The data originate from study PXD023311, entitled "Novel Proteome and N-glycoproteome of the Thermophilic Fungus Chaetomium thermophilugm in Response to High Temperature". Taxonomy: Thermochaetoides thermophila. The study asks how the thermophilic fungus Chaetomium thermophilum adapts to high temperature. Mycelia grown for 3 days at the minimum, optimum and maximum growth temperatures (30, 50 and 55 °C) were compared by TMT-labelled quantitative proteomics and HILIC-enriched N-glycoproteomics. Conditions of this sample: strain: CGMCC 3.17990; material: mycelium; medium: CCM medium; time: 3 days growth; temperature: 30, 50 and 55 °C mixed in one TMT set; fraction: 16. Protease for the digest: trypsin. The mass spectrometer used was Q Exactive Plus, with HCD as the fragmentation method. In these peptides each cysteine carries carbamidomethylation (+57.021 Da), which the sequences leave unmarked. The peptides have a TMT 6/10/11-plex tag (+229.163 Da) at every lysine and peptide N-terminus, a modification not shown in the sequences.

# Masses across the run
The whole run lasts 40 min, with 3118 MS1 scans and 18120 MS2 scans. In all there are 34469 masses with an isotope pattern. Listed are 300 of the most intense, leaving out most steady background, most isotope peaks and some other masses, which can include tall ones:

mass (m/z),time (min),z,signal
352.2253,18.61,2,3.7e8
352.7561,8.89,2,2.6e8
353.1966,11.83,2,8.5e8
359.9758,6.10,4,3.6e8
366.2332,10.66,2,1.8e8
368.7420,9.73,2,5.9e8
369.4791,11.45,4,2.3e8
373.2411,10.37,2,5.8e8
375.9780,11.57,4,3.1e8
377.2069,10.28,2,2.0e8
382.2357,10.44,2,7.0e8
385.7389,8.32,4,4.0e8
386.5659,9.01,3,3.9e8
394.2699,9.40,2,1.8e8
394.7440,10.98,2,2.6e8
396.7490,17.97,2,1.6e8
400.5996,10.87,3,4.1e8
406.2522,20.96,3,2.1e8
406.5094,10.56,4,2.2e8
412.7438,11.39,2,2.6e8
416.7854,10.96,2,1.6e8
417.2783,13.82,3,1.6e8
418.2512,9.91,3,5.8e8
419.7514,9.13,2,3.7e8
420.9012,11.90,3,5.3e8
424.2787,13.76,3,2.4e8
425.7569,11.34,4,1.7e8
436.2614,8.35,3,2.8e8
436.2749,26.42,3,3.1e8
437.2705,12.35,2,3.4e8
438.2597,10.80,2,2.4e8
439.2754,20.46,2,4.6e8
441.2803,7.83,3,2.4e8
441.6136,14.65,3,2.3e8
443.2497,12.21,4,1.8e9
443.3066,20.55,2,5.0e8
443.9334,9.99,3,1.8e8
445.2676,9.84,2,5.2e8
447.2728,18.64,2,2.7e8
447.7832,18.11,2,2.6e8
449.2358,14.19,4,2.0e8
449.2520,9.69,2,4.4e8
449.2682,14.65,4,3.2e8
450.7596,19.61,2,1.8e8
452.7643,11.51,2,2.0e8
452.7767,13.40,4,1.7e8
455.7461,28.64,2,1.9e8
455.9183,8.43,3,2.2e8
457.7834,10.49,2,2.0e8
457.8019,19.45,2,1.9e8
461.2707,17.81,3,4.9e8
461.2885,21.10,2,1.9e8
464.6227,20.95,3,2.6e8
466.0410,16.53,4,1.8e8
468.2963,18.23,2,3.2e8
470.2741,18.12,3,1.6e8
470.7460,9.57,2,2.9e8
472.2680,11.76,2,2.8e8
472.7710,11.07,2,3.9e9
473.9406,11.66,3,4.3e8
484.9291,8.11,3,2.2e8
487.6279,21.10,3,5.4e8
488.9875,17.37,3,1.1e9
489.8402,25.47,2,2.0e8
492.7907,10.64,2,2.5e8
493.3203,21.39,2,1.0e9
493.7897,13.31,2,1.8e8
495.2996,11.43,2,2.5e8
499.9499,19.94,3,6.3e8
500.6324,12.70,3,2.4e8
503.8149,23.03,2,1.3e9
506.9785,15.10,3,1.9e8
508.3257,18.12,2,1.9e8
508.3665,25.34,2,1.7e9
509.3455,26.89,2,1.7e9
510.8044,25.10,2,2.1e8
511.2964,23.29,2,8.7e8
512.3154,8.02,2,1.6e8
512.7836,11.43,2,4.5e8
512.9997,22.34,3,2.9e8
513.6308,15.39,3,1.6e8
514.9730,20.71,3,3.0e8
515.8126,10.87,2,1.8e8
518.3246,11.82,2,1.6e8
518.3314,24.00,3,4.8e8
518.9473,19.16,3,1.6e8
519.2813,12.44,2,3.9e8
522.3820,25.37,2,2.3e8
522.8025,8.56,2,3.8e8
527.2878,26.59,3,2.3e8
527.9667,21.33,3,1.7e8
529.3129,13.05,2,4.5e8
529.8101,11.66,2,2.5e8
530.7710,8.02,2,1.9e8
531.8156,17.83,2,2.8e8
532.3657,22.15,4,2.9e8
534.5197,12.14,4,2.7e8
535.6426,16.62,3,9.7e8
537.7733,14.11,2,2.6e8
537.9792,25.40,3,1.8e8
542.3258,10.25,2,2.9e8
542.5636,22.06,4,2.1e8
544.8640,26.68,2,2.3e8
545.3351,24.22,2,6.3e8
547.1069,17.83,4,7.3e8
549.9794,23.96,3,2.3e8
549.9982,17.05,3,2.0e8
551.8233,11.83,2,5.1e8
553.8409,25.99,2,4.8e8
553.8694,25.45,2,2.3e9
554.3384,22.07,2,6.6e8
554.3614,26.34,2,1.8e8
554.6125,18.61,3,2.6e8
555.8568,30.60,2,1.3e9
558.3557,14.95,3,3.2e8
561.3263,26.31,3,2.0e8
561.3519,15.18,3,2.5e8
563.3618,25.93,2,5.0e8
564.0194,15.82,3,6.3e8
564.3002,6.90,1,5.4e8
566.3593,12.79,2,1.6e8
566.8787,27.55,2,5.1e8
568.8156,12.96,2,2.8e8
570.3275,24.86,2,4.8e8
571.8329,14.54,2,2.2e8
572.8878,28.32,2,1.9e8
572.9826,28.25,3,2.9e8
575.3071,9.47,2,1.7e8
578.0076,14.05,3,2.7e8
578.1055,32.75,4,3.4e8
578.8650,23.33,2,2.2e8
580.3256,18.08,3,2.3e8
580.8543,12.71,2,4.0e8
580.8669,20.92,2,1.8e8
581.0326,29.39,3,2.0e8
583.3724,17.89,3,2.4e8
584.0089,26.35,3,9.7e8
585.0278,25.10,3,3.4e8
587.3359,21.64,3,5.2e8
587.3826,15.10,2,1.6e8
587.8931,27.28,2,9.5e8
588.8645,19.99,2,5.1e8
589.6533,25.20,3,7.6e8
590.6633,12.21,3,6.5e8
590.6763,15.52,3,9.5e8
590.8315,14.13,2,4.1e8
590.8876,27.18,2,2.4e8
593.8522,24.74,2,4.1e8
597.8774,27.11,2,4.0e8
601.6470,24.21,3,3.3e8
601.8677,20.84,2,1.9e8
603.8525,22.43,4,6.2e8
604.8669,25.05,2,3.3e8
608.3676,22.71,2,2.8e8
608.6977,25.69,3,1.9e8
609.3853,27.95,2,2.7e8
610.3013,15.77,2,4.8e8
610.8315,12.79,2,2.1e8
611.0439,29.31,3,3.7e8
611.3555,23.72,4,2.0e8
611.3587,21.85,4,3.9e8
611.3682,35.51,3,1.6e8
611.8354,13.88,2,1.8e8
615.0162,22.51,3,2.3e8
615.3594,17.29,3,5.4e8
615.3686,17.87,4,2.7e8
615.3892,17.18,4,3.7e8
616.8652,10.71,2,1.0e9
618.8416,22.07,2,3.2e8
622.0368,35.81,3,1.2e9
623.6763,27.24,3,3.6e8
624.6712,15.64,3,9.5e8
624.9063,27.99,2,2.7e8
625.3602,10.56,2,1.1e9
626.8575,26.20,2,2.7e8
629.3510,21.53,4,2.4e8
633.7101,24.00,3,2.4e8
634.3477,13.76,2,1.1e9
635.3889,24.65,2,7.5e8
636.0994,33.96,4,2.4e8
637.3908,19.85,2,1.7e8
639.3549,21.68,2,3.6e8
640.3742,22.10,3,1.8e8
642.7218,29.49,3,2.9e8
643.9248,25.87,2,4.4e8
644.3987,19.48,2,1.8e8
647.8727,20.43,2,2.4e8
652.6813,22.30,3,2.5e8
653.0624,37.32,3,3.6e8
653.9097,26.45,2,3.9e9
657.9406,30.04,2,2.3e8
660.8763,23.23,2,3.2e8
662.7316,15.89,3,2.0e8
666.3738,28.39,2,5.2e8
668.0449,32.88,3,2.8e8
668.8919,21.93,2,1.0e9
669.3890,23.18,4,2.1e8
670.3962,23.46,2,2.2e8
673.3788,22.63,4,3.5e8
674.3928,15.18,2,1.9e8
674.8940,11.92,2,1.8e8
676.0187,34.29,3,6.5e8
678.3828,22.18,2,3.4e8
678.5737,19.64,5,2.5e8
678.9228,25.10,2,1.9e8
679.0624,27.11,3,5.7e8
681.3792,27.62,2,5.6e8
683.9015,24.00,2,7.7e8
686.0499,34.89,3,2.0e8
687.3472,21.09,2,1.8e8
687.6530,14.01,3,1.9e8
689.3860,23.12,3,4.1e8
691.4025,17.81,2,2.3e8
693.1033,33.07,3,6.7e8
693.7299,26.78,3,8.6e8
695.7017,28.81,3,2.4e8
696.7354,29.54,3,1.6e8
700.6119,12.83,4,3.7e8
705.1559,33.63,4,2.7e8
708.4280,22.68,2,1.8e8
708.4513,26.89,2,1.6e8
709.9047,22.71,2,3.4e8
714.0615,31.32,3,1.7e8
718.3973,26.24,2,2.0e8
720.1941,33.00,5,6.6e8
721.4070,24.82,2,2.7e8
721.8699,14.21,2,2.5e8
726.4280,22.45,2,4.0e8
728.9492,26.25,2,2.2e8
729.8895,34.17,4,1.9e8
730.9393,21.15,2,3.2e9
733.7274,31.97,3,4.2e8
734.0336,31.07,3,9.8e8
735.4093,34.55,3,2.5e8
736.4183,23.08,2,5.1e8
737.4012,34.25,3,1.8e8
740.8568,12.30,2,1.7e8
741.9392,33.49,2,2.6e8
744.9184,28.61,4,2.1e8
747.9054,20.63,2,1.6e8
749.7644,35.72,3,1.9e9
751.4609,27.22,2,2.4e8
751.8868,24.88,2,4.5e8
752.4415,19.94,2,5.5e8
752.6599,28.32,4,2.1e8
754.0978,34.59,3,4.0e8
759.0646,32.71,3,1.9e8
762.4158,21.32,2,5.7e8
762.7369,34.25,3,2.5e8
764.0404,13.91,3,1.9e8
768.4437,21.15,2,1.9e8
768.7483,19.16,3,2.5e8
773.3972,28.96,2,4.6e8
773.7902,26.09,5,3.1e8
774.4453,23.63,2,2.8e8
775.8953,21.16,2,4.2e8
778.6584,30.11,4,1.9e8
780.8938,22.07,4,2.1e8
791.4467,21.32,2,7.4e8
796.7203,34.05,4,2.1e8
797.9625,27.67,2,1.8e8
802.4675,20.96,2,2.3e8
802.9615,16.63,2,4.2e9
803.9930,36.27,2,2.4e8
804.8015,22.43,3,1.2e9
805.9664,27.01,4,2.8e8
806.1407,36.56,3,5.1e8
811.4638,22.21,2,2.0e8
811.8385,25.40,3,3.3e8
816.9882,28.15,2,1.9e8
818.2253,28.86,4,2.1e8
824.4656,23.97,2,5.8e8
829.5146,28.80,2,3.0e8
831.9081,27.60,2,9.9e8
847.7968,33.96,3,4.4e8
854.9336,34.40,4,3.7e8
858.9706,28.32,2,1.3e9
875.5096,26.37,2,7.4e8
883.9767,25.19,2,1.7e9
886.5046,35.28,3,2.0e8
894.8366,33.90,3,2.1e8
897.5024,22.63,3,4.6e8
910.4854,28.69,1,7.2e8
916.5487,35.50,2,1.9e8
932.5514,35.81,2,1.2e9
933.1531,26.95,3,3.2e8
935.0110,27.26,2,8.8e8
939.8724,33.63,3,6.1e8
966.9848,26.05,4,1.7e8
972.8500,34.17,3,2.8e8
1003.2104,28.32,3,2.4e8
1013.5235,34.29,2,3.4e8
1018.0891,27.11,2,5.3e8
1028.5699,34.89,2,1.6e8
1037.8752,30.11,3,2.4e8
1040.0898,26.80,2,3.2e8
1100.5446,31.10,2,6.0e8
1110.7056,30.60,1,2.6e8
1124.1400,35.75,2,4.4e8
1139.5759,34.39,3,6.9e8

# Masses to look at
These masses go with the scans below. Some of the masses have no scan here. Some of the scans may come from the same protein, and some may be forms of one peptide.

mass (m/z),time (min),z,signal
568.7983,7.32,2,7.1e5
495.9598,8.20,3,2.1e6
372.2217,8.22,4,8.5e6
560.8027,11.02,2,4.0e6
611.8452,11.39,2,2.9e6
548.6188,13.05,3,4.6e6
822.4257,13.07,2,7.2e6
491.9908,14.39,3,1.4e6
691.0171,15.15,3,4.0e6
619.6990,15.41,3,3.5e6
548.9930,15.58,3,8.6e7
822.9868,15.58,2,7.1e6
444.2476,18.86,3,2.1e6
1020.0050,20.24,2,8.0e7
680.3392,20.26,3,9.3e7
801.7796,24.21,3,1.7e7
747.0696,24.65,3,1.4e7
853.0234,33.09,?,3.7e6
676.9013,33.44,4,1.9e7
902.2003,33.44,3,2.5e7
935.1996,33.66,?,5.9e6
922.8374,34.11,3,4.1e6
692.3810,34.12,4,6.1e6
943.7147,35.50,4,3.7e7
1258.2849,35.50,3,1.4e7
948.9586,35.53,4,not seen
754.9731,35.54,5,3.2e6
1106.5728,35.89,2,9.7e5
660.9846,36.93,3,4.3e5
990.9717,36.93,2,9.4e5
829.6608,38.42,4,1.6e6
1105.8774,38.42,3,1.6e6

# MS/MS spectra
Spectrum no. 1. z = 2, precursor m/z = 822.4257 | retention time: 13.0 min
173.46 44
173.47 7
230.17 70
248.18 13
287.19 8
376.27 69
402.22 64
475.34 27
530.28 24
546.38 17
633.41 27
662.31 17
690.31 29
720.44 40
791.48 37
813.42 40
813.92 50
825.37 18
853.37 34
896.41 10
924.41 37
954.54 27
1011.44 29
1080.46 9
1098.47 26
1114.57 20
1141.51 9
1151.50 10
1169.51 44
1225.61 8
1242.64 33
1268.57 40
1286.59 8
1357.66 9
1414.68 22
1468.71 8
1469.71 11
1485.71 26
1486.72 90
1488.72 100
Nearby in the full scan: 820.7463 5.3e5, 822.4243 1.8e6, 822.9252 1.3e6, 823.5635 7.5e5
Peptide: GDQCYASSAVK [high, 99%]
Protein: Plasma membrane ATPase (CTHT_0008510, G0S027, Chaetomium thermophilum)
Ions assigned: 230.17 [intact tag]; 287.19 [b1+]; 376.27 [y1+]; 402.22 [b2+]; 475.34 [y2+]; 530.28 [b3+]; 546.38 [y3+]; 633.41 [y4+]; 662.31 [a4+]; 690.31 [b4+]; 720.44 [y5+]; 791.48 [y6+]; 813.42 [prec-H2O++]; 813.92 [prec-NH3++]; 825.37 [a5+]; 853.37 [b5+]; 896.41 [a6+]; 924.41 [b6+]; 954.54 [y7+]; 1011.44 [b7+]; 1080.46 [b8-H2O+]; 1098.47 [b8+]; 1114.57 [y8+]; 1141.51 [a9+]; 1151.50 [b9-H2O+]; 1169.51 [b9+]; 1225.61 [y9-NH3+]; 1242.64 [y9+]; 1268.57 [b10+]; 1357.66 [y10+]

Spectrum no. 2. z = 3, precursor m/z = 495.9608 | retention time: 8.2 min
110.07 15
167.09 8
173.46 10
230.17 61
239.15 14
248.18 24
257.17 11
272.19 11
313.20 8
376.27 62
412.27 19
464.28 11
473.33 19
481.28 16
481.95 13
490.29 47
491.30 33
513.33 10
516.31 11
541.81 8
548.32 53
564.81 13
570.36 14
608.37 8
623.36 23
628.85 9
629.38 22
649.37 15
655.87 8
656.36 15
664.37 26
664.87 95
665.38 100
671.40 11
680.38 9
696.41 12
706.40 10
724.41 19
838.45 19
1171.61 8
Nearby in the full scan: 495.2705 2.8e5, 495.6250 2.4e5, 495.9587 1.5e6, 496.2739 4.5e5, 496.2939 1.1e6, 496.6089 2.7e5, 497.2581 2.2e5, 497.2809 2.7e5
Peptide: FRPGQTGHK [high, 99%]
Protein: MYND-type domain-containing protein (CTHT_0018760, G0S2W8, Chaetomium thermophilum)
Ions assigned: 110.07 [immonium H]; 230.17 [intact tag]; 257.17 [y2++]; 376.27 [y1+]; 490.29 [prec-NH3+++]; 513.33 [y2+]; 516.31 [b2-NH3+]; 570.36 [y3+]; 671.40 [y4+]

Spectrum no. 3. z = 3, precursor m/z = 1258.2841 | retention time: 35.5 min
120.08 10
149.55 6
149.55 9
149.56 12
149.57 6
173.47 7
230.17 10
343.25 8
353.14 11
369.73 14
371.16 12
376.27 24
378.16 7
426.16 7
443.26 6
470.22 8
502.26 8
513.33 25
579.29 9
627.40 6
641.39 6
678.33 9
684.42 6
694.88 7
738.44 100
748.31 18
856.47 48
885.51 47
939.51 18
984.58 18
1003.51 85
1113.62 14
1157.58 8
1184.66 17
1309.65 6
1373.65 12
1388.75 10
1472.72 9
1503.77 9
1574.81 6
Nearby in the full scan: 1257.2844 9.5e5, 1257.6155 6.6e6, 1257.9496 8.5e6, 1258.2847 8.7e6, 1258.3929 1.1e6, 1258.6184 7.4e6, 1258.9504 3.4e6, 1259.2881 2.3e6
Peptide: LGLGGGGDM(ox)PGSEVYDFVEAADGFAEVFPQHK selected as M+2 [high, 99%]
Protein: Plasma membrane ATPase (CTHT_0008510, G0S027, Chaetomium thermophilum)
Ions assigned: 120.08 [immonium F]; 230.17 [intact tag]; 343.25 [b1+]; 369.73 [y4++]; 371.16 [internal PGSE]; 376.27 [y1+]; 378.16 [internal VYD]; 426.16 [internal YDF]; 443.26 [y5++]; 470.22 [internal PGSEV]; 513.33 [y2+]; 627.40 [b5+]; 641.39 [y3+]; 684.42 [b6+]; 694.88 [y10++]; 738.44 [y4+]; 856.47 [b8+]; 885.51 [y5+]; 939.51 [b9-CH4SO+]; 984.58 [y6+]; 1003.51 [b9+]; 1113.62 [y7+]; 1157.58 [b11+]; 1184.66 [y8+]; 1309.65 [b13-CH4SO+]; 1373.65 [b13+]; 1388.75 [y10+]; 1472.72 [b14+]; 1503.77 [y11+]; 1574.81 [y12+]

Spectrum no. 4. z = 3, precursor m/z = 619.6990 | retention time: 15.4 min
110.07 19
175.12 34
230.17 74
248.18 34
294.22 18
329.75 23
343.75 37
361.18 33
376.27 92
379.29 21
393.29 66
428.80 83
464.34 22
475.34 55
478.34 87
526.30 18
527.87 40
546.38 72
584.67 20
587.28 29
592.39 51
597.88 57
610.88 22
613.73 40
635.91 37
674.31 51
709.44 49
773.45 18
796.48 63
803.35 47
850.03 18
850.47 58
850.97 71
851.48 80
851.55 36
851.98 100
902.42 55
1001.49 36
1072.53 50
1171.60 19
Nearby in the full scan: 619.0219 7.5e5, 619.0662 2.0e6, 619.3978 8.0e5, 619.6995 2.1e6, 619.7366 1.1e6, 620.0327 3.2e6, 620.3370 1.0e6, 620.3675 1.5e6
Peptide: KVVAVVESPQ(deam)GER [high, 98%]
Protein: Plasma membrane ATPase (CTHT_0008510, G0S027, Chaetomium thermophilum)
Ions assigned: 175.12 [y1+]; 230.17 [intact tag]; 294.22 [b1++]; 343.75 [b2++]; 361.18 [y3+]; 393.29 [b3++]; 428.80 [b4++]; 478.34 [b5++]; 527.87 [b6++]; 587.28 [y5+]; 592.39 [b7++]; 635.91 [b8++]; 674.31 [y6+]; 803.35 [y7+]; 902.42 [y8+]; 1001.49 [y9+]; 1072.53 [y10+]; 1171.60 [y11+]

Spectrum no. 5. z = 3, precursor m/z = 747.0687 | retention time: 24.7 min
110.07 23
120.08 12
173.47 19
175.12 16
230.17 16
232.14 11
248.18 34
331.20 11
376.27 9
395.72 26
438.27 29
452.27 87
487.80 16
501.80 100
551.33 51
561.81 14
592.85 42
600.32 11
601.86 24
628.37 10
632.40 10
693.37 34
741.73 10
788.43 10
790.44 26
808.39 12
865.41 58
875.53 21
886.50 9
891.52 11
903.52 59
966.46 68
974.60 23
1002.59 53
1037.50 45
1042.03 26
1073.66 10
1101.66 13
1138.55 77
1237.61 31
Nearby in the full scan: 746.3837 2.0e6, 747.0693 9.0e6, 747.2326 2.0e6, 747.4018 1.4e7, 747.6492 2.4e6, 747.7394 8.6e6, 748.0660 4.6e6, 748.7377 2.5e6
Peptide: RGEAFLVVTATGDNTFVGR [high, 99%]
Protein: Plasma membrane ATPase (CTHT_0008510, G0S027, Chaetomium thermophilum)
Ions assigned: 120.08 [immonium F]; 175.12 [y1+]; 230.17 [intact tag]; 232.14 [y2+]; 395.72 [b5++]; 452.27 [b6++]; 501.80 [b7++]; 551.33 [b8++]; 592.85 [b9-H2O++]; 601.86 [b9++]; 628.37 [b10-H2O++]; 693.37 [y6+]; 790.44 [b5+]; 808.39 [y7+]; 865.41 [y8+]; 875.53 [a6+]; 886.50 [b6-NH3+]; 903.52 [b6+]; 966.46 [y9+]; 974.60 [a7+]; 1002.59 [b7+]; 1037.50 [y10+]; 1073.66 [a8+]; 1101.66 [b8+]; 1138.55 [y11+]; 1237.61 [y12+]

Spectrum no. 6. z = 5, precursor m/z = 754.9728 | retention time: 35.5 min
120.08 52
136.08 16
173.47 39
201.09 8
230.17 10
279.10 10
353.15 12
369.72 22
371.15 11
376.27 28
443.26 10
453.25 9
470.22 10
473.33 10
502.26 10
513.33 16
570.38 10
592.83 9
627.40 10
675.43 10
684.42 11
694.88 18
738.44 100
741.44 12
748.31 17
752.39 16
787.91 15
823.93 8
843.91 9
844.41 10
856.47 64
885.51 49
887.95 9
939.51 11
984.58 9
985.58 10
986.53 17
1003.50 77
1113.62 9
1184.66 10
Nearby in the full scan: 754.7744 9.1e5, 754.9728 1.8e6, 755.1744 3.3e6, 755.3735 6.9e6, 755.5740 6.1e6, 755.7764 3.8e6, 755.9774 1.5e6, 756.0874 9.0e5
Peptide: LGLGGGGDM(ox)PGSEVYDFVEAADGFAEVFPQHK [high, 99%]
Protein: Plasma membrane ATPase (CTHT_0008510, G0S027, Chaetomium thermophilum)
Ions assigned: 120.08 [immonium F]; 136.08 [immonium Y]; 201.09 [internal EA]; 230.17 [intact tag]; 279.10 [internal YD]; 369.72 [y4++]; 371.15 [internal PGSE]; 376.27 [y1+]; 443.26 [y5++]; 470.22 [internal PGSEV]; 513.33 [y2+]; 570.38 [b4+]; 592.83 [y8++]; 627.40 [b5+]; 684.42 [b6+]; 694.88 [y10++]; 738.44 [y4+]; 741.44 [b7+]; 752.39 [y11++]; 787.91 [y12++]; 856.47 [b8+]; 885.51 [y5+]; 887.95 [y14++]; 939.51 [b9-CH4SO+]; 984.58 [y6+]; 985.58 [y6+ isotope]; 1003.50 [b9+]; 1113.62 [y7+]; 1184.66 [y8+]

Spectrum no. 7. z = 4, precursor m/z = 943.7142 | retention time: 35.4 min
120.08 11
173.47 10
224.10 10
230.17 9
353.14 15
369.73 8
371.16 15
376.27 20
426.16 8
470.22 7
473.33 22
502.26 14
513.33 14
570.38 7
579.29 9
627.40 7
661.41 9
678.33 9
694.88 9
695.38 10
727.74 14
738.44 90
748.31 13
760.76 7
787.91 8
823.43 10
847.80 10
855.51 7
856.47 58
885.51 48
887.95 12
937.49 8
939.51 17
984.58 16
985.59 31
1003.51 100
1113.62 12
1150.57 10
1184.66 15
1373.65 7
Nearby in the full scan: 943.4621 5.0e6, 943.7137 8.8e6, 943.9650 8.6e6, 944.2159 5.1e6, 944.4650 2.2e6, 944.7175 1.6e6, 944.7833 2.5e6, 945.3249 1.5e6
Peptide: LGLGGGGDM(ox)PGSEVYDFVEAADGFAEVFPQHK selected as M+1 [high, 99%]
Protein: Plasma membrane ATPase (CTHT_0008510, G0S027, Chaetomium thermophilum)
Ions assigned: 120.08 [immonium F]; 230.17 [intact tag]; 369.73 [y4++]; 371.16 [internal PGSE]; 376.27 [y1+]; 426.16 [internal YDF]; 470.22 [internal PGSEV]; 513.33 [y2+]; 570.38 [b4+]; 627.40 [b5+]; 694.88 [y10++]; 695.38 [y10++ isotope]; 738.44 [y4+]; 787.91 [y12++]; 823.43 [y13++]; 856.47 [b8+]; 885.51 [y5+]; 887.95 [y14++]; 937.49 [y15++]; 939.51 [b9-CH4SO+]; 984.58 [y6+]; 985.59 [y6+ isotope]; 1003.51 [b9+]; 1113.62 [y7+]; 1184.66 [y8+]; 1373.65 [b13+]

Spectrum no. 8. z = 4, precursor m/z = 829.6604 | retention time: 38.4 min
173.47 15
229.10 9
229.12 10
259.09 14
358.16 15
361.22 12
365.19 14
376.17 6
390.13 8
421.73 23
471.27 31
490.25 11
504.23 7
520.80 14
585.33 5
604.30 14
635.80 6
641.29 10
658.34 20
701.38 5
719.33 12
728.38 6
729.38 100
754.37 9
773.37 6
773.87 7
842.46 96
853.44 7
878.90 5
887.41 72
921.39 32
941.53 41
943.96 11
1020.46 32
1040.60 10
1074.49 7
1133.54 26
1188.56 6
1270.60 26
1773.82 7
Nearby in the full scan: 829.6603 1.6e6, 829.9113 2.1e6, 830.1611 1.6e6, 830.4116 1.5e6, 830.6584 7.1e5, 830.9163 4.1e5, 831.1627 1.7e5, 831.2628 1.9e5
Peptide: EMPAAIVVEEMIPMFQHLVSDDQDSVR [high, 99%]
Protein: Phosphatase PP2A regulatory subunit A/Splicing factor 3B subunit 1-like HEAT repeat domain-containing protein (CTHT_0026380, G0S6I9, Chaetomium thermophilum)
Ions assigned: 229.10 [internal MP]; 229.12 [internal VE]; 259.09 [internal EE]; 358.16 [internal VEE]; 361.22 [y3+]; 376.17 [internal PMF]; 390.13 [internal EEM]; 490.25 [b2+]; 504.23 [internal PMFQ]; 604.30 [y5+]; 635.80 [y11++]; 641.29 [internal PMFQH]; 658.34 [b4+]; 701.38 [a5+]; 719.33 [y6+]; 729.38 [b5+]; 754.37 [internal PMFQHL]; 773.37 [y13++]; 773.87 [y13++ isotope]; 842.46 [b6+]; 878.90 [y15-NH3++]; 887.41 [y15++]; 921.39 [y8+]; 941.53 [b7+]; 943.96 [y16++]; 1020.46 [y9+]; 1040.60 [b8+]; 1133.54 [y10+]; 1270.60 [y11+]; 1773.82 [y15+]

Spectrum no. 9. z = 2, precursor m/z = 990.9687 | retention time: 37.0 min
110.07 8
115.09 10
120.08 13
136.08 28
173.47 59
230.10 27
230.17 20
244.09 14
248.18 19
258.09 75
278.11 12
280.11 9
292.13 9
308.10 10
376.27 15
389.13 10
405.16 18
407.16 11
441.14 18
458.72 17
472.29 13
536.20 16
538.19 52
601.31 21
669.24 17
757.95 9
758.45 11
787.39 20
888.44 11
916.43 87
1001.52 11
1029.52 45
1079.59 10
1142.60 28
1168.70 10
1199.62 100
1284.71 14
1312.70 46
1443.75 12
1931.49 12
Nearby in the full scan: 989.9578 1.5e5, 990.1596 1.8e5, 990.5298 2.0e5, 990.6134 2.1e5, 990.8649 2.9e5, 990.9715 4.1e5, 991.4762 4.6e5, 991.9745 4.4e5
Peptide: GEGQWEILGIMPCFD [high, 99%]
Protein: Plasma membrane ATPase (CTHT_0008510, G0S027, Chaetomium thermophilum)
Ions assigned: 120.08 [immonium F]; 230.10 [internal PC-CO]; 230.17 [intact tag]; 258.09 [internal PC]; 280.11 [internal CF-CO]; 308.10 [internal CF]; 389.13 [internal MPC]; 405.16 [internal PCF]; 441.14 [y3+]; 536.20 [internal MPCF]; 538.19 [y4+]; 601.31 [b4+]; 669.24 [y5+]; 787.39 [b5+]; 888.44 [a6+]; 916.43 [b6+]; 1001.52 [a7+]; 1029.52 [b7+]; 1142.60 [b8+]; 1199.62 [b9+]; 1284.71 [a10+]; 1312.70 [b10+]; 1443.75 [b11+]

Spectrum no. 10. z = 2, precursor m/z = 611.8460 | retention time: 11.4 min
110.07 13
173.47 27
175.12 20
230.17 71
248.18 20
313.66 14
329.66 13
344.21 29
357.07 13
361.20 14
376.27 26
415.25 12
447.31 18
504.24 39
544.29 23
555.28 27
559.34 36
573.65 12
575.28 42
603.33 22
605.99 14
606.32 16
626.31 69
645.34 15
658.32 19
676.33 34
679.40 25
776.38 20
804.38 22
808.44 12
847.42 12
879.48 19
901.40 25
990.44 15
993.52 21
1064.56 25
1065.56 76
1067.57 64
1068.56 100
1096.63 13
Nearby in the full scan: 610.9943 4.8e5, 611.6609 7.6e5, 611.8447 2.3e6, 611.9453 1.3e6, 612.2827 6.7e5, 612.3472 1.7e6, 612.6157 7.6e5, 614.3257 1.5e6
Peptide: NAETMAK [high, 99%]
Protein: Adenylyl-sulfate kinase (CTHT_0059340, G0SEQ6, Chaetomium thermophilum)
Ions assigned: 230.17 [intact tag]; 344.21 [b1+]; 376.27 [y1+]; 415.25 [b2+]; 447.31 [y2+]; 544.29 [b3+]; 603.33 [prec-NH3++]; 645.34 [b4+]; 679.40 [y4+]; 776.38 [b5+]; 808.44 [y5+]; 847.42 [b6+]; 879.48 [y6+]

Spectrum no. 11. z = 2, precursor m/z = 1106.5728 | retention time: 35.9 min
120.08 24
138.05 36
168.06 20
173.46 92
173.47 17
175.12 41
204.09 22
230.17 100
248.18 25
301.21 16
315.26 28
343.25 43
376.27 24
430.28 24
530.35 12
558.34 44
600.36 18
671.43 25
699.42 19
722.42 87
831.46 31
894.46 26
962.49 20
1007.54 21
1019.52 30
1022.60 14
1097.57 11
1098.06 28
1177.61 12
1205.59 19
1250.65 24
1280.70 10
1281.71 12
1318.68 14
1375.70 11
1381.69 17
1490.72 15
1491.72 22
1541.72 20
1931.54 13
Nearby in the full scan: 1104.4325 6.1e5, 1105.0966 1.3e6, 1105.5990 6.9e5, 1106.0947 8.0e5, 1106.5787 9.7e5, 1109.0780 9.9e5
Peptide: LSQLCMGWLGDTVFSIR [high, 99%]
Protein: Phosphatase PP2A regulatory subunit A/Splicing factor 3B subunit 1-like HEAT repeat domain-containing protein (CTHT_0026380, G0S6I9, Chaetomium thermophilum)
Ions assigned: 120.08 [immonium F]; 175.12 [y1+]; 230.17 [intact tag]; 315.26 [a1+]; 343.25 [b1+]; 430.28 [b2+]; 530.35 [a3+]; 558.34 [b3+]; 671.43 [b4+]; 722.42 [y6+]; 831.46 [b5+]; 894.46 [y8+]; 962.49 [b6+]; 1007.54 [y9+]; 1019.52 [b7+]; 1097.57 [prec-H2O++]; 1098.06 [prec-NH3++]; 1177.61 [a8+]; 1205.59 [b8+]; 1250.65 [y11+]; 1318.68 [b9+]; 1375.70 [b10+]; 1381.69 [y12+]; 1490.72 [b11+]; 1491.72 [b11+ isotope]; 1541.72 [y13+]

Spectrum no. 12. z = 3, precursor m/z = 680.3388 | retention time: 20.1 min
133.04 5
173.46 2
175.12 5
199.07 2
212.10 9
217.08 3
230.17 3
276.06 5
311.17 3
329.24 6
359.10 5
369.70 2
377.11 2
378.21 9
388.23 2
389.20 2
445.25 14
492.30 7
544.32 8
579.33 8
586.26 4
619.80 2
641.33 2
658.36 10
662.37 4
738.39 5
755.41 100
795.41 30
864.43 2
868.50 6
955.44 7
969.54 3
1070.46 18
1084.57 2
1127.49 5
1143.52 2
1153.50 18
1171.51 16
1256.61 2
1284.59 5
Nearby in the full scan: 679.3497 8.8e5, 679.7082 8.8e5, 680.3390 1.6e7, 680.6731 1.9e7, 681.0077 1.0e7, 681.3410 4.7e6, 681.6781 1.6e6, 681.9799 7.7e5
Peptide: VYSTDCDTLPNVGAAAR [high, 99%]
Protein: Probable beta-glucosidase btgE (CTHT_0059730, G0SEU4, Chaetomium thermophilum)
Ions assigned: 133.04 [immonium C(cam)]; 175.12 [y1+]; 199.07 [internal TD-H2O]; 212.10 [internal PN]; 217.08 [internal TD]; 230.17 [intact tag]; 276.06 [internal DC]; 311.17 [internal PNV]; 329.24 [b1+]; 359.10 [internal TDC-H2O]; 369.70 [y8-NH3++]; 377.11 [internal TDC]; 378.21 [y8++]; 388.23 [y4+]; 445.25 [y5+]; 492.30 [b2+]; 544.32 [y6+]; 579.33 [b3+]; 641.33 [y7-NH3+]; 658.36 [y7+]; 662.37 [b4-H2O+]; 738.39 [y8-NH3+]; 755.41 [y8+]; 795.41 [b5+]; 868.50 [y9+]; 955.44 [b6+]; 969.54 [y10+]; 1070.46 [b7+]; 1084.57 [y11+]; 1143.52 [a8+]; 1153.50 [b8-H2O+]; 1171.51 [b8+]; 1256.61 [a9+]; 1284.59 [b9+]

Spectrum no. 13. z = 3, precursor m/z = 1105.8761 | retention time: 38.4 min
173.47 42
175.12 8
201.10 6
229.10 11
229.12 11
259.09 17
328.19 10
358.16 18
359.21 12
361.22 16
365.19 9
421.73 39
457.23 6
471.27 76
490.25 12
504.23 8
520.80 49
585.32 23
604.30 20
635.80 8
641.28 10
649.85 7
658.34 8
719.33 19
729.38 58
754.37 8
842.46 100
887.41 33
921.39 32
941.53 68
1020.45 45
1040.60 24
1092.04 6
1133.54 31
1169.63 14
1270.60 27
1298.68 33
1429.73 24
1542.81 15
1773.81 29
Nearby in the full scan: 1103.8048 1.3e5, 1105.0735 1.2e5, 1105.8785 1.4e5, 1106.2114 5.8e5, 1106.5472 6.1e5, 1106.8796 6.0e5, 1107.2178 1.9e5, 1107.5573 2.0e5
The same neutral mass as scan 8, at another charge and at about the same time. The peaks in common include scan 8's y6+, y8+, y9+, y10+, y11+, y11++, y15+ and y15++.
Peptide: EMPAAIVVEEMIPMFQHLVSDDQDSVR [high, 99%]
Protein: Phosphatase PP2A regulatory subunit A/Splicing factor 3B subunit 1-like HEAT repeat domain-containing protein (CTHT_0026380, G0S6I9, Chaetomium thermophilum)
Ions assigned: 175.12 [y1+]; 201.10 [internal MP-CO]; 229.10 [internal MP]; 229.12 [internal VE]; 259.09 [internal EE]; 328.19 [internal VVE]; 358.16 [internal VEE]; 359.21 [b1+]; 361.22 [y3+]; 457.23 [internal VVEE]; 490.25 [b2+]; 504.23 [internal PMFQ]; 604.30 [y5+]; 635.80 [y11++]; 641.28 [internal PMFQH]; 658.34 [b4+]; 719.33 [y6+]; 729.38 [b5+]; 754.37 [internal PMFQHL]; 842.46 [b6+]; 887.41 [y15++]; 921.39 [y8+]; 941.53 [b7+]; 1020.45 [y9+]; 1040.60 [b8+]; 1092.04 [b17++]; 1133.54 [y10+]; 1169.63 [b9+]; 1270.60 [y11+]; 1298.68 [b10+]; 1429.73 [b11+]; 1542.81 [b12+]; 1773.81 [y15+]

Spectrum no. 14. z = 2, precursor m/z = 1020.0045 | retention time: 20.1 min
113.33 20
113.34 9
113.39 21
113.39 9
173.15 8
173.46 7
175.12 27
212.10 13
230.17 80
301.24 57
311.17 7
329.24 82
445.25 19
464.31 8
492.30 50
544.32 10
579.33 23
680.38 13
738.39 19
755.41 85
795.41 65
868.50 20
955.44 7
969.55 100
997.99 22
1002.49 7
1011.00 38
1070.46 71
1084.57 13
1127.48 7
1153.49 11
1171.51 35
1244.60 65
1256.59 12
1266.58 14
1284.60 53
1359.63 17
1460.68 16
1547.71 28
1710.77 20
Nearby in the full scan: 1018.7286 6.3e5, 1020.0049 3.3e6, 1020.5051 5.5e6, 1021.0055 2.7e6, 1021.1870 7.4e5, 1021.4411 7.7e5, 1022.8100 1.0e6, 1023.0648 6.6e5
The same neutral mass as scan 12, at another charge and at about the same time. The peaks in common include that scan's b9+, y1+, y5+, y6+, y8+, y9+, y10+ and y11+.
Peptide: VYSTDCDTLPNVGAAAR [high, 99%]
Protein: Probable beta-glucosidase btgE (CTHT_0059730, G0SEU4, Chaetomium thermophilum)
Ions assigned: 175.12 [y1+]; 212.10 [internal PN]; 230.17 [intact tag]; 301.24 [a1+]; 311.17 [internal PNV]; 329.24 [b1+]; 445.25 [y5+]; 464.31 [a2+]; 492.30 [b2+]; 544.32 [y6+]; 579.33 [b3+]; 680.38 [b4+]; 738.39 [y8-NH3+]; 755.41 [y8+]; 795.41 [b5+]; 868.50 [y9+]; 955.44 [b6+]; 969.55 [y10+]; 1011.00 [prec-H2O++]; 1070.46 [b7+]; 1084.57 [y11+]; 1153.49 [b8-H2O+]; 1171.51 [b8+]; 1244.60 [y12+]; 1256.59 [a9+]; 1266.58 [b9-H2O+]; 1284.60 [b9+]; 1359.63 [y13+]; 1460.68 [y14+]; 1547.71 [y15+]; 1710.77 [y16+]

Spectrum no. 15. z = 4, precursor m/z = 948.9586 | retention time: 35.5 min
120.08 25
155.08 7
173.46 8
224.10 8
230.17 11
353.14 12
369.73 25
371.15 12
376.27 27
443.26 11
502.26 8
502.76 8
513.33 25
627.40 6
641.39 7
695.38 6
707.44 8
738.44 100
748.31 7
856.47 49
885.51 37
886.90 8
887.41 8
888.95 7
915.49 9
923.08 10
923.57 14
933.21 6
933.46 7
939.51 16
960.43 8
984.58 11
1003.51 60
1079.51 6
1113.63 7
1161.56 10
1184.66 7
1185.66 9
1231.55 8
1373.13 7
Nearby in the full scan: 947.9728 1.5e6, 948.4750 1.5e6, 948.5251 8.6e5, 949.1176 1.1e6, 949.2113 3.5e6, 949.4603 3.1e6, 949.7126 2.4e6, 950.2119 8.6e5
Peptide: LGLGGGGDM(ox)PGSEVYDFVEAADGFAEVFPQHK with a sodium ion in place of a proton (+21.982 Da) (unlocalised) [low, 40%]
Protein: Plasma membrane ATPase (CTHT_0008510, G0S027, Chaetomium thermophilum), if the peptide is right
Ions assigned: 120.08 [immonium F]; 155.08 [internal PG]; 230.17 [intact tag]; 369.73 [y4++]; 371.15 [internal PGSE]; 376.27 [y1+]; 443.26 [y5++]; 513.33 [y2+]; 627.40 [b5+]; 641.39 [y3+]; 738.44 [y4+]; 856.47 [b8+]; 885.51 [y5+]; 939.51 [b9-CH4SO+]; 984.58 [y6+]; 1003.51 [b9+]; 1079.51 [y17++]; 1113.63 [y7+]; 1184.66 [y8+]; 1185.66 [y8+ isotope]

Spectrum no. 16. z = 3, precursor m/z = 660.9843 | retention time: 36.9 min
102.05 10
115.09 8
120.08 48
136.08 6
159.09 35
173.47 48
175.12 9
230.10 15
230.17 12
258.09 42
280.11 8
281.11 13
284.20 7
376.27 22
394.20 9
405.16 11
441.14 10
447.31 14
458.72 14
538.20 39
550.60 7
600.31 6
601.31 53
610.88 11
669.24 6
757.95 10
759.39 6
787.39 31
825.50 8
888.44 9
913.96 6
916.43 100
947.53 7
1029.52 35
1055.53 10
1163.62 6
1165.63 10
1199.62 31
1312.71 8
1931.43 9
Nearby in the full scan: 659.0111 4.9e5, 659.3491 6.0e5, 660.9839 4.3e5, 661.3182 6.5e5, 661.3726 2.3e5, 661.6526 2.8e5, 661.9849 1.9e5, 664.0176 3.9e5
Same neutral mass as scan 9, at another charge and at about the same time. Shared peaks include scan 9's b5+, b6+, b7+, b9+, b10+, y3+, y4+ and y5+.
Peptide: GEGQWEILGIMPCFD [high, 99%]
Protein: Plasma membrane ATPase (CTHT_0008510, G0S027, Chaetomium thermophilum)
Ions assigned: 102.05 [immonium E]; 120.08 [immonium F]; 159.09 [immonium W]; 230.10 [internal PC-CO]; 230.17 [intact tag]; 258.09 [internal PC]; 281.11 [y2+]; 284.20 [internal ILG]; 405.16 [internal PCF]; 441.14 [y3+]; 538.20 [y4+]; 601.31 [b4+]; 669.24 [y5+]; 759.39 [a5+]; 787.39 [b5+]; 888.44 [a6+]; 916.43 [b6+]; 1029.52 [b7+]; 1199.62 [b9+]; 1312.71 [b10+]

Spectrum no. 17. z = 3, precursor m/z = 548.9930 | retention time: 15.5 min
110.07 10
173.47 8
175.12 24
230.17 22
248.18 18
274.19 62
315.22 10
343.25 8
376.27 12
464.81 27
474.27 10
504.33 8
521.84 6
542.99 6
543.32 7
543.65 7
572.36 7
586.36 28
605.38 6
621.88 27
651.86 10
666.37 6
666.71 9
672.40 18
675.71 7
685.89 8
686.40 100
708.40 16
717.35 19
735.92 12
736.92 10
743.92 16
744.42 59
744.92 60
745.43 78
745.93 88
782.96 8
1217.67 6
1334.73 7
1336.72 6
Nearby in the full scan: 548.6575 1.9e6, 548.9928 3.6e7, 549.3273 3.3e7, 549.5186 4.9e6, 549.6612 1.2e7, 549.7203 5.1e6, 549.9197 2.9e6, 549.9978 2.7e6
Peptide: LLKDNEAEVR [high, 99%]
Protein: Phosphatase PP2A regulatory subunit A/Splicing factor 3B subunit 1-like HEAT repeat domain-containing protein (CTHT_0026380, G0S6I9, Chaetomium thermophilum)
Ions assigned: 175.12 [y1+]; 230.17 [intact tag]; 274.19 [y2+]; 343.25 [b1+]; 464.81 [b4++]; 474.27 [y4+]; 521.84 [b5++]; 542.99 [prec-H2O+++]; 543.32 [prec-NH3+++]; 543.65 [prec-NH3+++ isotope]; 586.36 [b6++]; 621.88 [b7++]; 651.86 [y9++]; 686.40 [b8++]; 717.35 [y6+]; 735.92 [b9++]

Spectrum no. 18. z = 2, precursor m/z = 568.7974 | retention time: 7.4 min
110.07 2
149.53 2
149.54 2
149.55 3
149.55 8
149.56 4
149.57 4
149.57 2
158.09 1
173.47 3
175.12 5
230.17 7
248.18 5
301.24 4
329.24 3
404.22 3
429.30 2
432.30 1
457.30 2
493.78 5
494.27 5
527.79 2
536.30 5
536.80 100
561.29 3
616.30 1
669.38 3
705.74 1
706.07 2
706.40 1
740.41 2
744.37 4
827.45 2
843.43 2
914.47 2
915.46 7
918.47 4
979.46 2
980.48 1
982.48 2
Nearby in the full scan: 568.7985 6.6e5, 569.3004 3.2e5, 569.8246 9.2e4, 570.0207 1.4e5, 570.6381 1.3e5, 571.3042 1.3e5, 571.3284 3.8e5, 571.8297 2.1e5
Peptide: VQM(ox)EASAR [fairly high, 90%]
Protein: phosphoserine phosphatase (CTHT_0012220, G0S137, Chaetomium thermophilum)
Ions assigned: 158.09 [y1-NH3+]; 175.12 [y1+]; 230.17 [intact tag]; 301.24 [a1+]; 329.24 [b1+]; 404.22 [y4+]; 429.30 [a2+]; 457.30 [b2+]; 536.80 [prec-CH4SO++]; 616.30 [y6-CH4SO+]; 669.38 [b4-CH4SO+]; 740.41 [b5-CH4SO+]; 744.37 [y7-CH4SO+]; 827.45 [b6-CH4SO+]

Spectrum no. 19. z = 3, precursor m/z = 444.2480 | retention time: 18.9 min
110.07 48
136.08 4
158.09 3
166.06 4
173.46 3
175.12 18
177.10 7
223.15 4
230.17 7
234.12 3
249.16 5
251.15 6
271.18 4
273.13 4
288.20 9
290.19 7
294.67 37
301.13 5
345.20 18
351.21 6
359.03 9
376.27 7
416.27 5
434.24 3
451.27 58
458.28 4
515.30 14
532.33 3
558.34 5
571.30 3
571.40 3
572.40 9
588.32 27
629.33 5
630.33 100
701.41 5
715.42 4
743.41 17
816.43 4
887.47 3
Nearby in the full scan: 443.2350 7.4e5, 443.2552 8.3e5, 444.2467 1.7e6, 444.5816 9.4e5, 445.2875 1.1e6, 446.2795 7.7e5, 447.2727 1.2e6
Peptide: DVADLHYLR [high, 99%]
Protein: Histone acetyltransferase type B catalytic subunit (CTHT_0069790, G0SHF0, Chaetomium thermophilum)
Ions assigned: 110.07 [immonium H]; 136.08 [immonium Y]; 158.09 [y1-NH3+]; 175.12 [y1+]; 223.15 [internal LH-CO]; 230.17 [intact tag]; 251.15 [internal LH]; 271.18 [y2-NH3+]; 273.13 [internal HY-CO]; 288.20 [y2+]; 294.67 [y4++]; 301.13 [internal HY]; 345.20 [b1+]; 351.21 [y5++]; 416.27 [a2+]; 434.24 [y3-NH3+]; 451.27 [y3+]; 515.30 [b3+]; 571.30 [y4-NH3+]; 588.32 [y4+]; 630.33 [b4+]; 701.41 [y5+]; 715.42 [a5+]; 743.41 [b5+]; 816.43 [y6+]; 887.47 [y7+]

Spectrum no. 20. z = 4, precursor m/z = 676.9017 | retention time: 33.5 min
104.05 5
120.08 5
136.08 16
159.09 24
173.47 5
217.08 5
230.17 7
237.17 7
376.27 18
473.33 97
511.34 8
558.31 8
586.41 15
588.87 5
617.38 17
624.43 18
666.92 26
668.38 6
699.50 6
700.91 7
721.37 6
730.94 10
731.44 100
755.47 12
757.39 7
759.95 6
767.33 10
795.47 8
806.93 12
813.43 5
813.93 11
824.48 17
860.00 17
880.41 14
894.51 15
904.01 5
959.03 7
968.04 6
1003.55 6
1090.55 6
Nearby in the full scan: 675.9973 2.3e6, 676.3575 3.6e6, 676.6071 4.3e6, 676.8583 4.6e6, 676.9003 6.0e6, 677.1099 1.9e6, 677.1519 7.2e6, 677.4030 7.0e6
Peptide: KLTEVFGVEWASEAIIPK [high, 99%]
Protein: Phosphatase PP2A regulatory subunit A/Splicing factor 3B subunit 1-like HEAT repeat domain-containing protein (CTHT_0026380, G0S6I9, Chaetomium thermophilum)
Ions assigned: 120.08 [immonium F]; 159.09 [immonium W]; 217.08 [internal SE]; 230.17 [intact tag]; 237.17 [y2++]; 376.27 [y1+]; 473.33 [y2+]; 586.41 [y3+]; 588.87 [b6++]; 617.38 [b7++]; 666.92 [b8++]; 699.50 [y4+]; 731.44 [b9++]; 824.48 [b10++]; 860.00 [b11++]; 894.51 [b12-H2O++]; 959.03 [b13-H2O++]; 968.04 [b13++]; 1003.55 [b14++]

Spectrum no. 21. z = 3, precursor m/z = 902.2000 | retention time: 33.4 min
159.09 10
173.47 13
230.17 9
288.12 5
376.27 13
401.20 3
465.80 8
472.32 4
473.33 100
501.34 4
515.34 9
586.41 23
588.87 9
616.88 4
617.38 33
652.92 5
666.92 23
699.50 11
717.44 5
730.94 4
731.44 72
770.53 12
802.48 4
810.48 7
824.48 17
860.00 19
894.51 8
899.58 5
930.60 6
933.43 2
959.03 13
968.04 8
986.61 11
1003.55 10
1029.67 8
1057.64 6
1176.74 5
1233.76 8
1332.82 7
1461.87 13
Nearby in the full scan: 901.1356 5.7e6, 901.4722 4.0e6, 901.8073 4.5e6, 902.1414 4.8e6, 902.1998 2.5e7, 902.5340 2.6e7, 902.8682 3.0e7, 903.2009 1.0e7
The same neutral mass as scan 20, in a different charge state and at about the same time. Recurring here: scan 20's b10++, b11++, b13++, b14++, y1+, y2+, y3+ and y4+.
Peptide: KLTEVFGVEWASEAIIPK [high, 99%]
Protein: Phosphatase PP2A regulatory subunit A/Splicing factor 3B subunit 1-like HEAT repeat domain-containing protein (CTHT_0026380, G0S6I9, Chaetomium thermophilum)
Ions assigned: 159.09 [immonium W]; 230.17 [intact tag]; 288.12 [internal ASE]; 376.27 [y1+]; 401.20 [internal SEAI]; 465.80 [b4++]; 473.33 [y2+]; 515.34 [b5++]; 586.41 [y3+]; 588.87 [b6++]; 617.38 [b7++]; 666.92 [b8++]; 699.50 [y4+]; 731.44 [b9++]; 770.53 [y5+]; 824.48 [b10++]; 860.00 [b11++]; 894.51 [b12-H2O++]; 899.58 [y6+]; 930.60 [b4+]; 959.03 [b13-H2O++]; 968.04 [b13++]; 986.61 [y7+]; 1003.55 [b14++]; 1029.67 [b5+]; 1057.64 [y8+]; 1176.74 [b6+]; 1233.76 [b7+]; 1332.82 [b8+]; 1461.87 [b9+]

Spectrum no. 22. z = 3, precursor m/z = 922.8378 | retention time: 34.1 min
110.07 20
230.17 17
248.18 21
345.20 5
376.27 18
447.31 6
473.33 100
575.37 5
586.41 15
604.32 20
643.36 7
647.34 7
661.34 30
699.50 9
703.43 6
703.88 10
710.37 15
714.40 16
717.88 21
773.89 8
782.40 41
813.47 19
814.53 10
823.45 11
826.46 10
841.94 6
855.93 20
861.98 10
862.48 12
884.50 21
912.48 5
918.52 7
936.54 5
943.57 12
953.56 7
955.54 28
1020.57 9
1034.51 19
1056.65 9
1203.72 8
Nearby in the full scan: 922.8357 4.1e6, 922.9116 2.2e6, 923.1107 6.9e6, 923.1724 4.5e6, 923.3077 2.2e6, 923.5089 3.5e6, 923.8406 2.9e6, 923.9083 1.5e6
Peptide: DLANAVAAHDNLEFLEDIIPK [high, 99%]
Protein: Transcription factor CBF/NF-Y/archaeal histone domain-containing protein (CTHT_0034690, G0S6F1, Chaetomium thermophilum)
Ions assigned: 110.07 [immonium H]; 230.17 [intact tag]; 345.20 [b1+]; 376.27 [y1+]; 473.33 [y2+]; 586.41 [y3+]; 604.32 [b10++]; 643.36 [b4+]; 661.34 [b11++]; 699.50 [y4+]; 714.40 [b5+]; 717.88 [b12++]; 773.89 [b13-NH3++]; 782.40 [b13++]; 813.47 [b6+]; 855.93 [b14++]; 884.50 [b7+]; 912.48 [b15++]; 943.57 [y6+]; 955.54 [b8+]; 1034.51 [b17++]; 1056.65 [y7+]; 1203.72 [y8+]

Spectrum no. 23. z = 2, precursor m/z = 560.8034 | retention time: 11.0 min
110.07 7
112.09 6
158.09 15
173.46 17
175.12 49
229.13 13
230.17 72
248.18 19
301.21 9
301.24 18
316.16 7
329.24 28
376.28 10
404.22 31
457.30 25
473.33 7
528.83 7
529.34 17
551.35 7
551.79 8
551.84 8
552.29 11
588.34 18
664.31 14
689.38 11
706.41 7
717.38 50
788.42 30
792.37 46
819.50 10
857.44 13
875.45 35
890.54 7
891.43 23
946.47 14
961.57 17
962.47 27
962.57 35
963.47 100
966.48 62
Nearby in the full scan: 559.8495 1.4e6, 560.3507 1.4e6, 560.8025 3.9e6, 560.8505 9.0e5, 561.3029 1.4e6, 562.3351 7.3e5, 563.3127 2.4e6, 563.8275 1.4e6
Relative to scan 18, the neutral mass is about 15.99 Da lighter. The peaks in common include that scan's b1+, b2+, y1+ and y4+.
Peptide: VQMEASAR [high, 99%]
Protein: phosphoserine phosphatase (CTHT_0012220, G0S137, Chaetomium thermophilum)
Ions assigned: 112.09 [immonium R-NH3]; 158.09 [y1-NH3+]; 175.12 [y1+]; 229.13 [y2-NH3+]; 230.17 [intact tag]; 301.24 [a1+]; 316.16 [y3-NH3+]; 329.24 [b1+]; 404.22 [y4+]; 457.30 [b2+]; 551.79 [prec-H2O++]; 552.29 [prec-H2O++ isotope]; 588.34 [b3+]; 664.31 [y6+]; 689.38 [a4+]; 717.38 [b4+]; 788.42 [b5+]; 792.37 [y7+]; 857.44 [b6-H2O+]; 875.45 [b6+]

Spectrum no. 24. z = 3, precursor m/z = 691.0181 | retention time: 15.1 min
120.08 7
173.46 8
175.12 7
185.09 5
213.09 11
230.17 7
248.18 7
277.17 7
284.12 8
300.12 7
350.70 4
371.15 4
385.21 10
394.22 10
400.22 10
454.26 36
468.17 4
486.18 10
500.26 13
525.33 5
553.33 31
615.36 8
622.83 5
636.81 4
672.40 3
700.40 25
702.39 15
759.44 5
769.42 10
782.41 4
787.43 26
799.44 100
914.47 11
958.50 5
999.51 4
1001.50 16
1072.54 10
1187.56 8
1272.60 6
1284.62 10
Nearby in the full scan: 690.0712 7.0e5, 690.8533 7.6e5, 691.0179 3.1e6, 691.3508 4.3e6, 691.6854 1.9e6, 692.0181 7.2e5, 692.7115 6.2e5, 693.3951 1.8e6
Peptide: SHVFSPDASDPSAQLQR [high, 99%]
Protein: Transcription factor CBF/NF-Y/archaeal histone domain-containing protein (CTHT_0034690, G0S6F1, Chaetomium thermophilum)
Ions assigned: 120.08 [immonium F]; 175.12 [y1+]; 185.09 [internal SP]; 213.09 [internal PD]; 230.17 [intact tag]; 277.17 [b3++]; 284.12 [internal PDA]; 300.12 [internal SPD]; 350.70 [b4++]; 371.15 [internal SPDA]; 385.21 [b5-H2O++]; 394.22 [b5++]; 400.22 [y7++]; 454.26 [b2+]; 486.18 [internal PDASD]; 500.26 [b7++]; 525.33 [a3+]; 553.33 [b3+]; 615.36 [y5+]; 636.81 [b10++]; 672.40 [a4+]; 700.40 [b4+]; 702.39 [y6+]; 759.44 [a5+]; 769.42 [b5-H2O+]; 782.41 [y7-NH3+]; 787.43 [b5+]; 799.44 [y7+]; 914.47 [y8+]; 999.51 [b7+]; 1001.50 [y9+]; 1072.54 [y10+]; 1187.56 [y11+]; 1272.60 [b10+]; 1284.62 [y12+]

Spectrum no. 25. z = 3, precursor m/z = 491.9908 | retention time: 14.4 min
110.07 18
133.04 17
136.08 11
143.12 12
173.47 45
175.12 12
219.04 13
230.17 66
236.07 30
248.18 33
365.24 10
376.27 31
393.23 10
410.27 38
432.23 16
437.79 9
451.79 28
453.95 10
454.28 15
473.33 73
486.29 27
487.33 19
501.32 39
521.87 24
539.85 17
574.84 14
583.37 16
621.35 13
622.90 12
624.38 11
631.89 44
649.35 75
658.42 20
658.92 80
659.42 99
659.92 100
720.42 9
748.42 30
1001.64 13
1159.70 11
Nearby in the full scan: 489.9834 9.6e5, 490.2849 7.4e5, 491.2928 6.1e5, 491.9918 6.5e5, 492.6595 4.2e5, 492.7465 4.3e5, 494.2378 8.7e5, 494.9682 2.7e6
Peptide: SDKLVPK [fairly high, 95%]
Protein: Dedicator of cytokinesis protein 1 (CTHT_0015580, G0S212, Chaetomium thermophilum)
Ions assigned: 230.17 [intact tag]; 376.27 [y1+]; 432.23 [b2+]; 451.79 [b4++]; 473.33 [y2+]; 501.32 [b5++]; 521.87 [y5++]; 1001.64 [b5+]

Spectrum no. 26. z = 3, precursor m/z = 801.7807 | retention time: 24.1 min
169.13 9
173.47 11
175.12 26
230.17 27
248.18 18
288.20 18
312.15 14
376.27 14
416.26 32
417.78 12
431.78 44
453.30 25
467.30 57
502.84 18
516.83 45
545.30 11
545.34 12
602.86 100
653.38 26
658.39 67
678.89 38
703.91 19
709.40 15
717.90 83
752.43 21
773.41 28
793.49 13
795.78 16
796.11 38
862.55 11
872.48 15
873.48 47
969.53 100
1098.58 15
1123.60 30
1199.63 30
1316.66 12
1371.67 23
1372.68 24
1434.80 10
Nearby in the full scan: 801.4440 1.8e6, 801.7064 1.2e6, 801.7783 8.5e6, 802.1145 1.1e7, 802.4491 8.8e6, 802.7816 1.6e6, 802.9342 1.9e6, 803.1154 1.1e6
Peptide: KFQAVGDTEPVDIEGALR [high, 99%]
Protein: Histone acetyltransferase type B catalytic subunit (CTHT_0069790, G0SHF0, Chaetomium thermophilum)
Ions assigned: 175.12 [y1+]; 230.17 [intact tag]; 288.20 [y2+]; 312.15 [internal PVD]; 416.26 [y4+]; 431.78 [b3++]; 467.30 [b4++]; 516.83 [b5++]; 545.30 [y5+]; 545.34 [b6++]; 602.86 [b7++]; 653.38 [b8++]; 658.39 [y6+]; 717.90 [b9++]; 773.41 [y7+]; 795.78 [prec-H2O+++]; 796.11 [prec-NH3+++]; 862.55 [b3+]; 872.48 [y8+]; 873.48 [b12++]; 969.53 [y9+]; 1098.58 [y10+]; 1199.63 [y11+]; 1371.67 [y13+]; 1372.68 [y13+ isotope]; 1434.80 [b9+]

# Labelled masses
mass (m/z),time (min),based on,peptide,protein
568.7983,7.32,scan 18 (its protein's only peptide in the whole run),VQM(ox)EASAR,phosphoserine phosphatase (G0S137) (rests on one peptide)
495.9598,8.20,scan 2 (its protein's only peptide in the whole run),FRPGQTGHK,MYND-type domain-containing protein (G0S2W8) (rests on one peptide)
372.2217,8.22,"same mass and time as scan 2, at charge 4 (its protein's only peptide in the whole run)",FRPGQTGHK,MYND-type domain-containing protein (G0S2W8) (rests on one peptide)
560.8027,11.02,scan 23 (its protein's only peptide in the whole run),VQMEASAR,phosphoserine phosphatase (G0S137) (rests on one peptide)
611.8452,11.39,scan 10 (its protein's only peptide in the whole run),NAETMAK,Adenylyl-sulfate kinase (G0SEQ6) (rests on one peptide)
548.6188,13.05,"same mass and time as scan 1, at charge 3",GDQCYASSAVK,Plasma membrane ATPase (G0S027)
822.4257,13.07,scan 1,GDQCYASSAVK,Plasma membrane ATPase (G0S027)
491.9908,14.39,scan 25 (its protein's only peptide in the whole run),SDKLVPK,Dedicator of cytokinesis protein 1 (G0S212) (rests on one peptide)
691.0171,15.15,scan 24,SHVFSPDASDPSAQLQR,Transcription factor CBF/NF-Y/archaeal histone domain-containing protein (G0S6F1)
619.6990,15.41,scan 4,KVVAVVESPQ(deam)GER,Plasma membrane ATPase (G0S027)
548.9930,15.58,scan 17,LLKDNEAEVR,Phosphatase PP2A regulatory subunit A/Splicing factor 3B subunit 1-like HEAT repeat domain-containing protein (G0S6I9)
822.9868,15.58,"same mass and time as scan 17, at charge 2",LLKDNEAEVR,Phosphatase PP2A regulatory subunit A/Splicing factor 3B subunit 1-like HEAT repeat domain-containing protein (G0S6I9)
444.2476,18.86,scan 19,DVADLHYLR,Histone acetyltransferase type B catalytic subunit (G0SHF0)
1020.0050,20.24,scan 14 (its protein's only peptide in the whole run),VYSTDCDTLPNVGAAAR,Probable beta-glucosidase btgE (G0SEU4) (rests on one peptide)
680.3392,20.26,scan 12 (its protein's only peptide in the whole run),VYSTDCDTLPNVGAAAR,Probable beta-glucosidase btgE (G0SEU4) (rests on one peptide)
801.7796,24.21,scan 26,KFQAVGDTEPVDIEGALR,Histone acetyltransferase type B catalytic subunit (G0SHF0)
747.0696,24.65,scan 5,RGEAFLVVTATGDNTFVGR,Plasma membrane ATPase (G0S027)
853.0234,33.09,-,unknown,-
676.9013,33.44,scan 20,KLTEVFGVEWASEAIIPK,Phosphatase PP2A regulatory subunit A/Splicing factor 3B subunit 1-like HEAT repeat domain-containing protein (G0S6I9)
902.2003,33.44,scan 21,KLTEVFGVEWASEAIIPK,Phosphatase PP2A regulatory subunit A/Splicing factor 3B subunit 1-like HEAT repeat domain-containing protein (G0S6I9)
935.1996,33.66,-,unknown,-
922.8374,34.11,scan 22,DLANAVAAHDNLEFLEDIIPK,Transcription factor CBF/NF-Y/archaeal histone domain-containing protein (G0S6F1)
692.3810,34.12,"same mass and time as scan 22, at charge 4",DLANAVAAHDNLEFLEDIIPK,Transcription factor CBF/NF-Y/archaeal histone domain-containing protein (G0S6F1)
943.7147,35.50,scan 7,LGLGGGGDM(ox)PGSEVYDFVEAADGFAEVFPQHK selected as M+1,Plasma membrane ATPase (G0S027)
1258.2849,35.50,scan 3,LGLGGGGDM(ox)PGSEVYDFVEAADGFAEVFPQHK selected as M+2,Plasma membrane ATPase (G0S027)
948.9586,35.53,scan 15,LGLGGGGDM(ox)PGSEVYDFVEAADGFAEVFPQHK with a sodium ion in place of a proton (+21.982 Da) (unlocalised) (only a guess),"Plasma membrane ATPase (G0S027), if the peptide is right"
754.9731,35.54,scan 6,LGLGGGGDM(ox)PGSEVYDFVEAADGFAEVFPQHK,Plasma membrane ATPase (G0S027)
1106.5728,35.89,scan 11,LSQLCMGWLGDTVFSIR,Phosphatase PP2A regulatory subunit A/Splicing factor 3B subunit 1-like HEAT repeat domain-containing protein (G0S6I9)
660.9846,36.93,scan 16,GEGQWEILGIMPCFD,Plasma membrane ATPase (G0S027)
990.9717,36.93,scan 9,GEGQWEILGIMPCFD,Plasma membrane ATPase (G0S027)
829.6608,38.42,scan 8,EMPAAIVVEEMIPMFQHLVSDDQDSVR,Phosphatase PP2A regulatory subunit A/Splicing factor 3B subunit 1-like HEAT repeat domain-containing protein (G0S6I9)
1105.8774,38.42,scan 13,EMPAAIVVEEMIPMFQHLVSDDQDSVR,Phosphatase PP2A regulatory subunit A/Splicing factor 3B subunit 1-like HEAT repeat domain-containing protein (G0S6I9)

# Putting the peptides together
- Scans 1, 3, 4, 5, 6, 7, 9 and 16: 5 peptides of Plasma membrane ATPase (CTHT_0008510, G0S027, Chaetomium thermophilum). These scans cover residues 239-268, 454-466, 517-531 and 581-612 of its 917 residues. Scan 15 may belong here too.
- Scans 8, 11, 13, 17, 20 and 21: 4 peptides of Phosphatase PP2A regulatory subunit A/Splicing factor 3B subunit 1-like HEAT repeat domain-containing protein (CTHT_0026380, G0S6I9, Chaetomium thermophilum). These scans cover residues 195-221, 281-290, 430-446 and 455-472 of its 612 residues.
- Scans 19 and 26: 2 peptides of Histone acetyltransferase type B catalytic subunit (CTHT_0069790, G0SHF0, Chaetomium thermophilum). These scans cover residues 76-93 and 298-306 of its 509 residues.
- Scans 22 and 24: 2 peptides of Transcription factor CBF/NF-Y/archaeal histone domain-containing protein (CTHT_0034690, G0S6F1, Chaetomium thermophilum). These scans cover residues 79-99 and 157-173 of its 190 residues.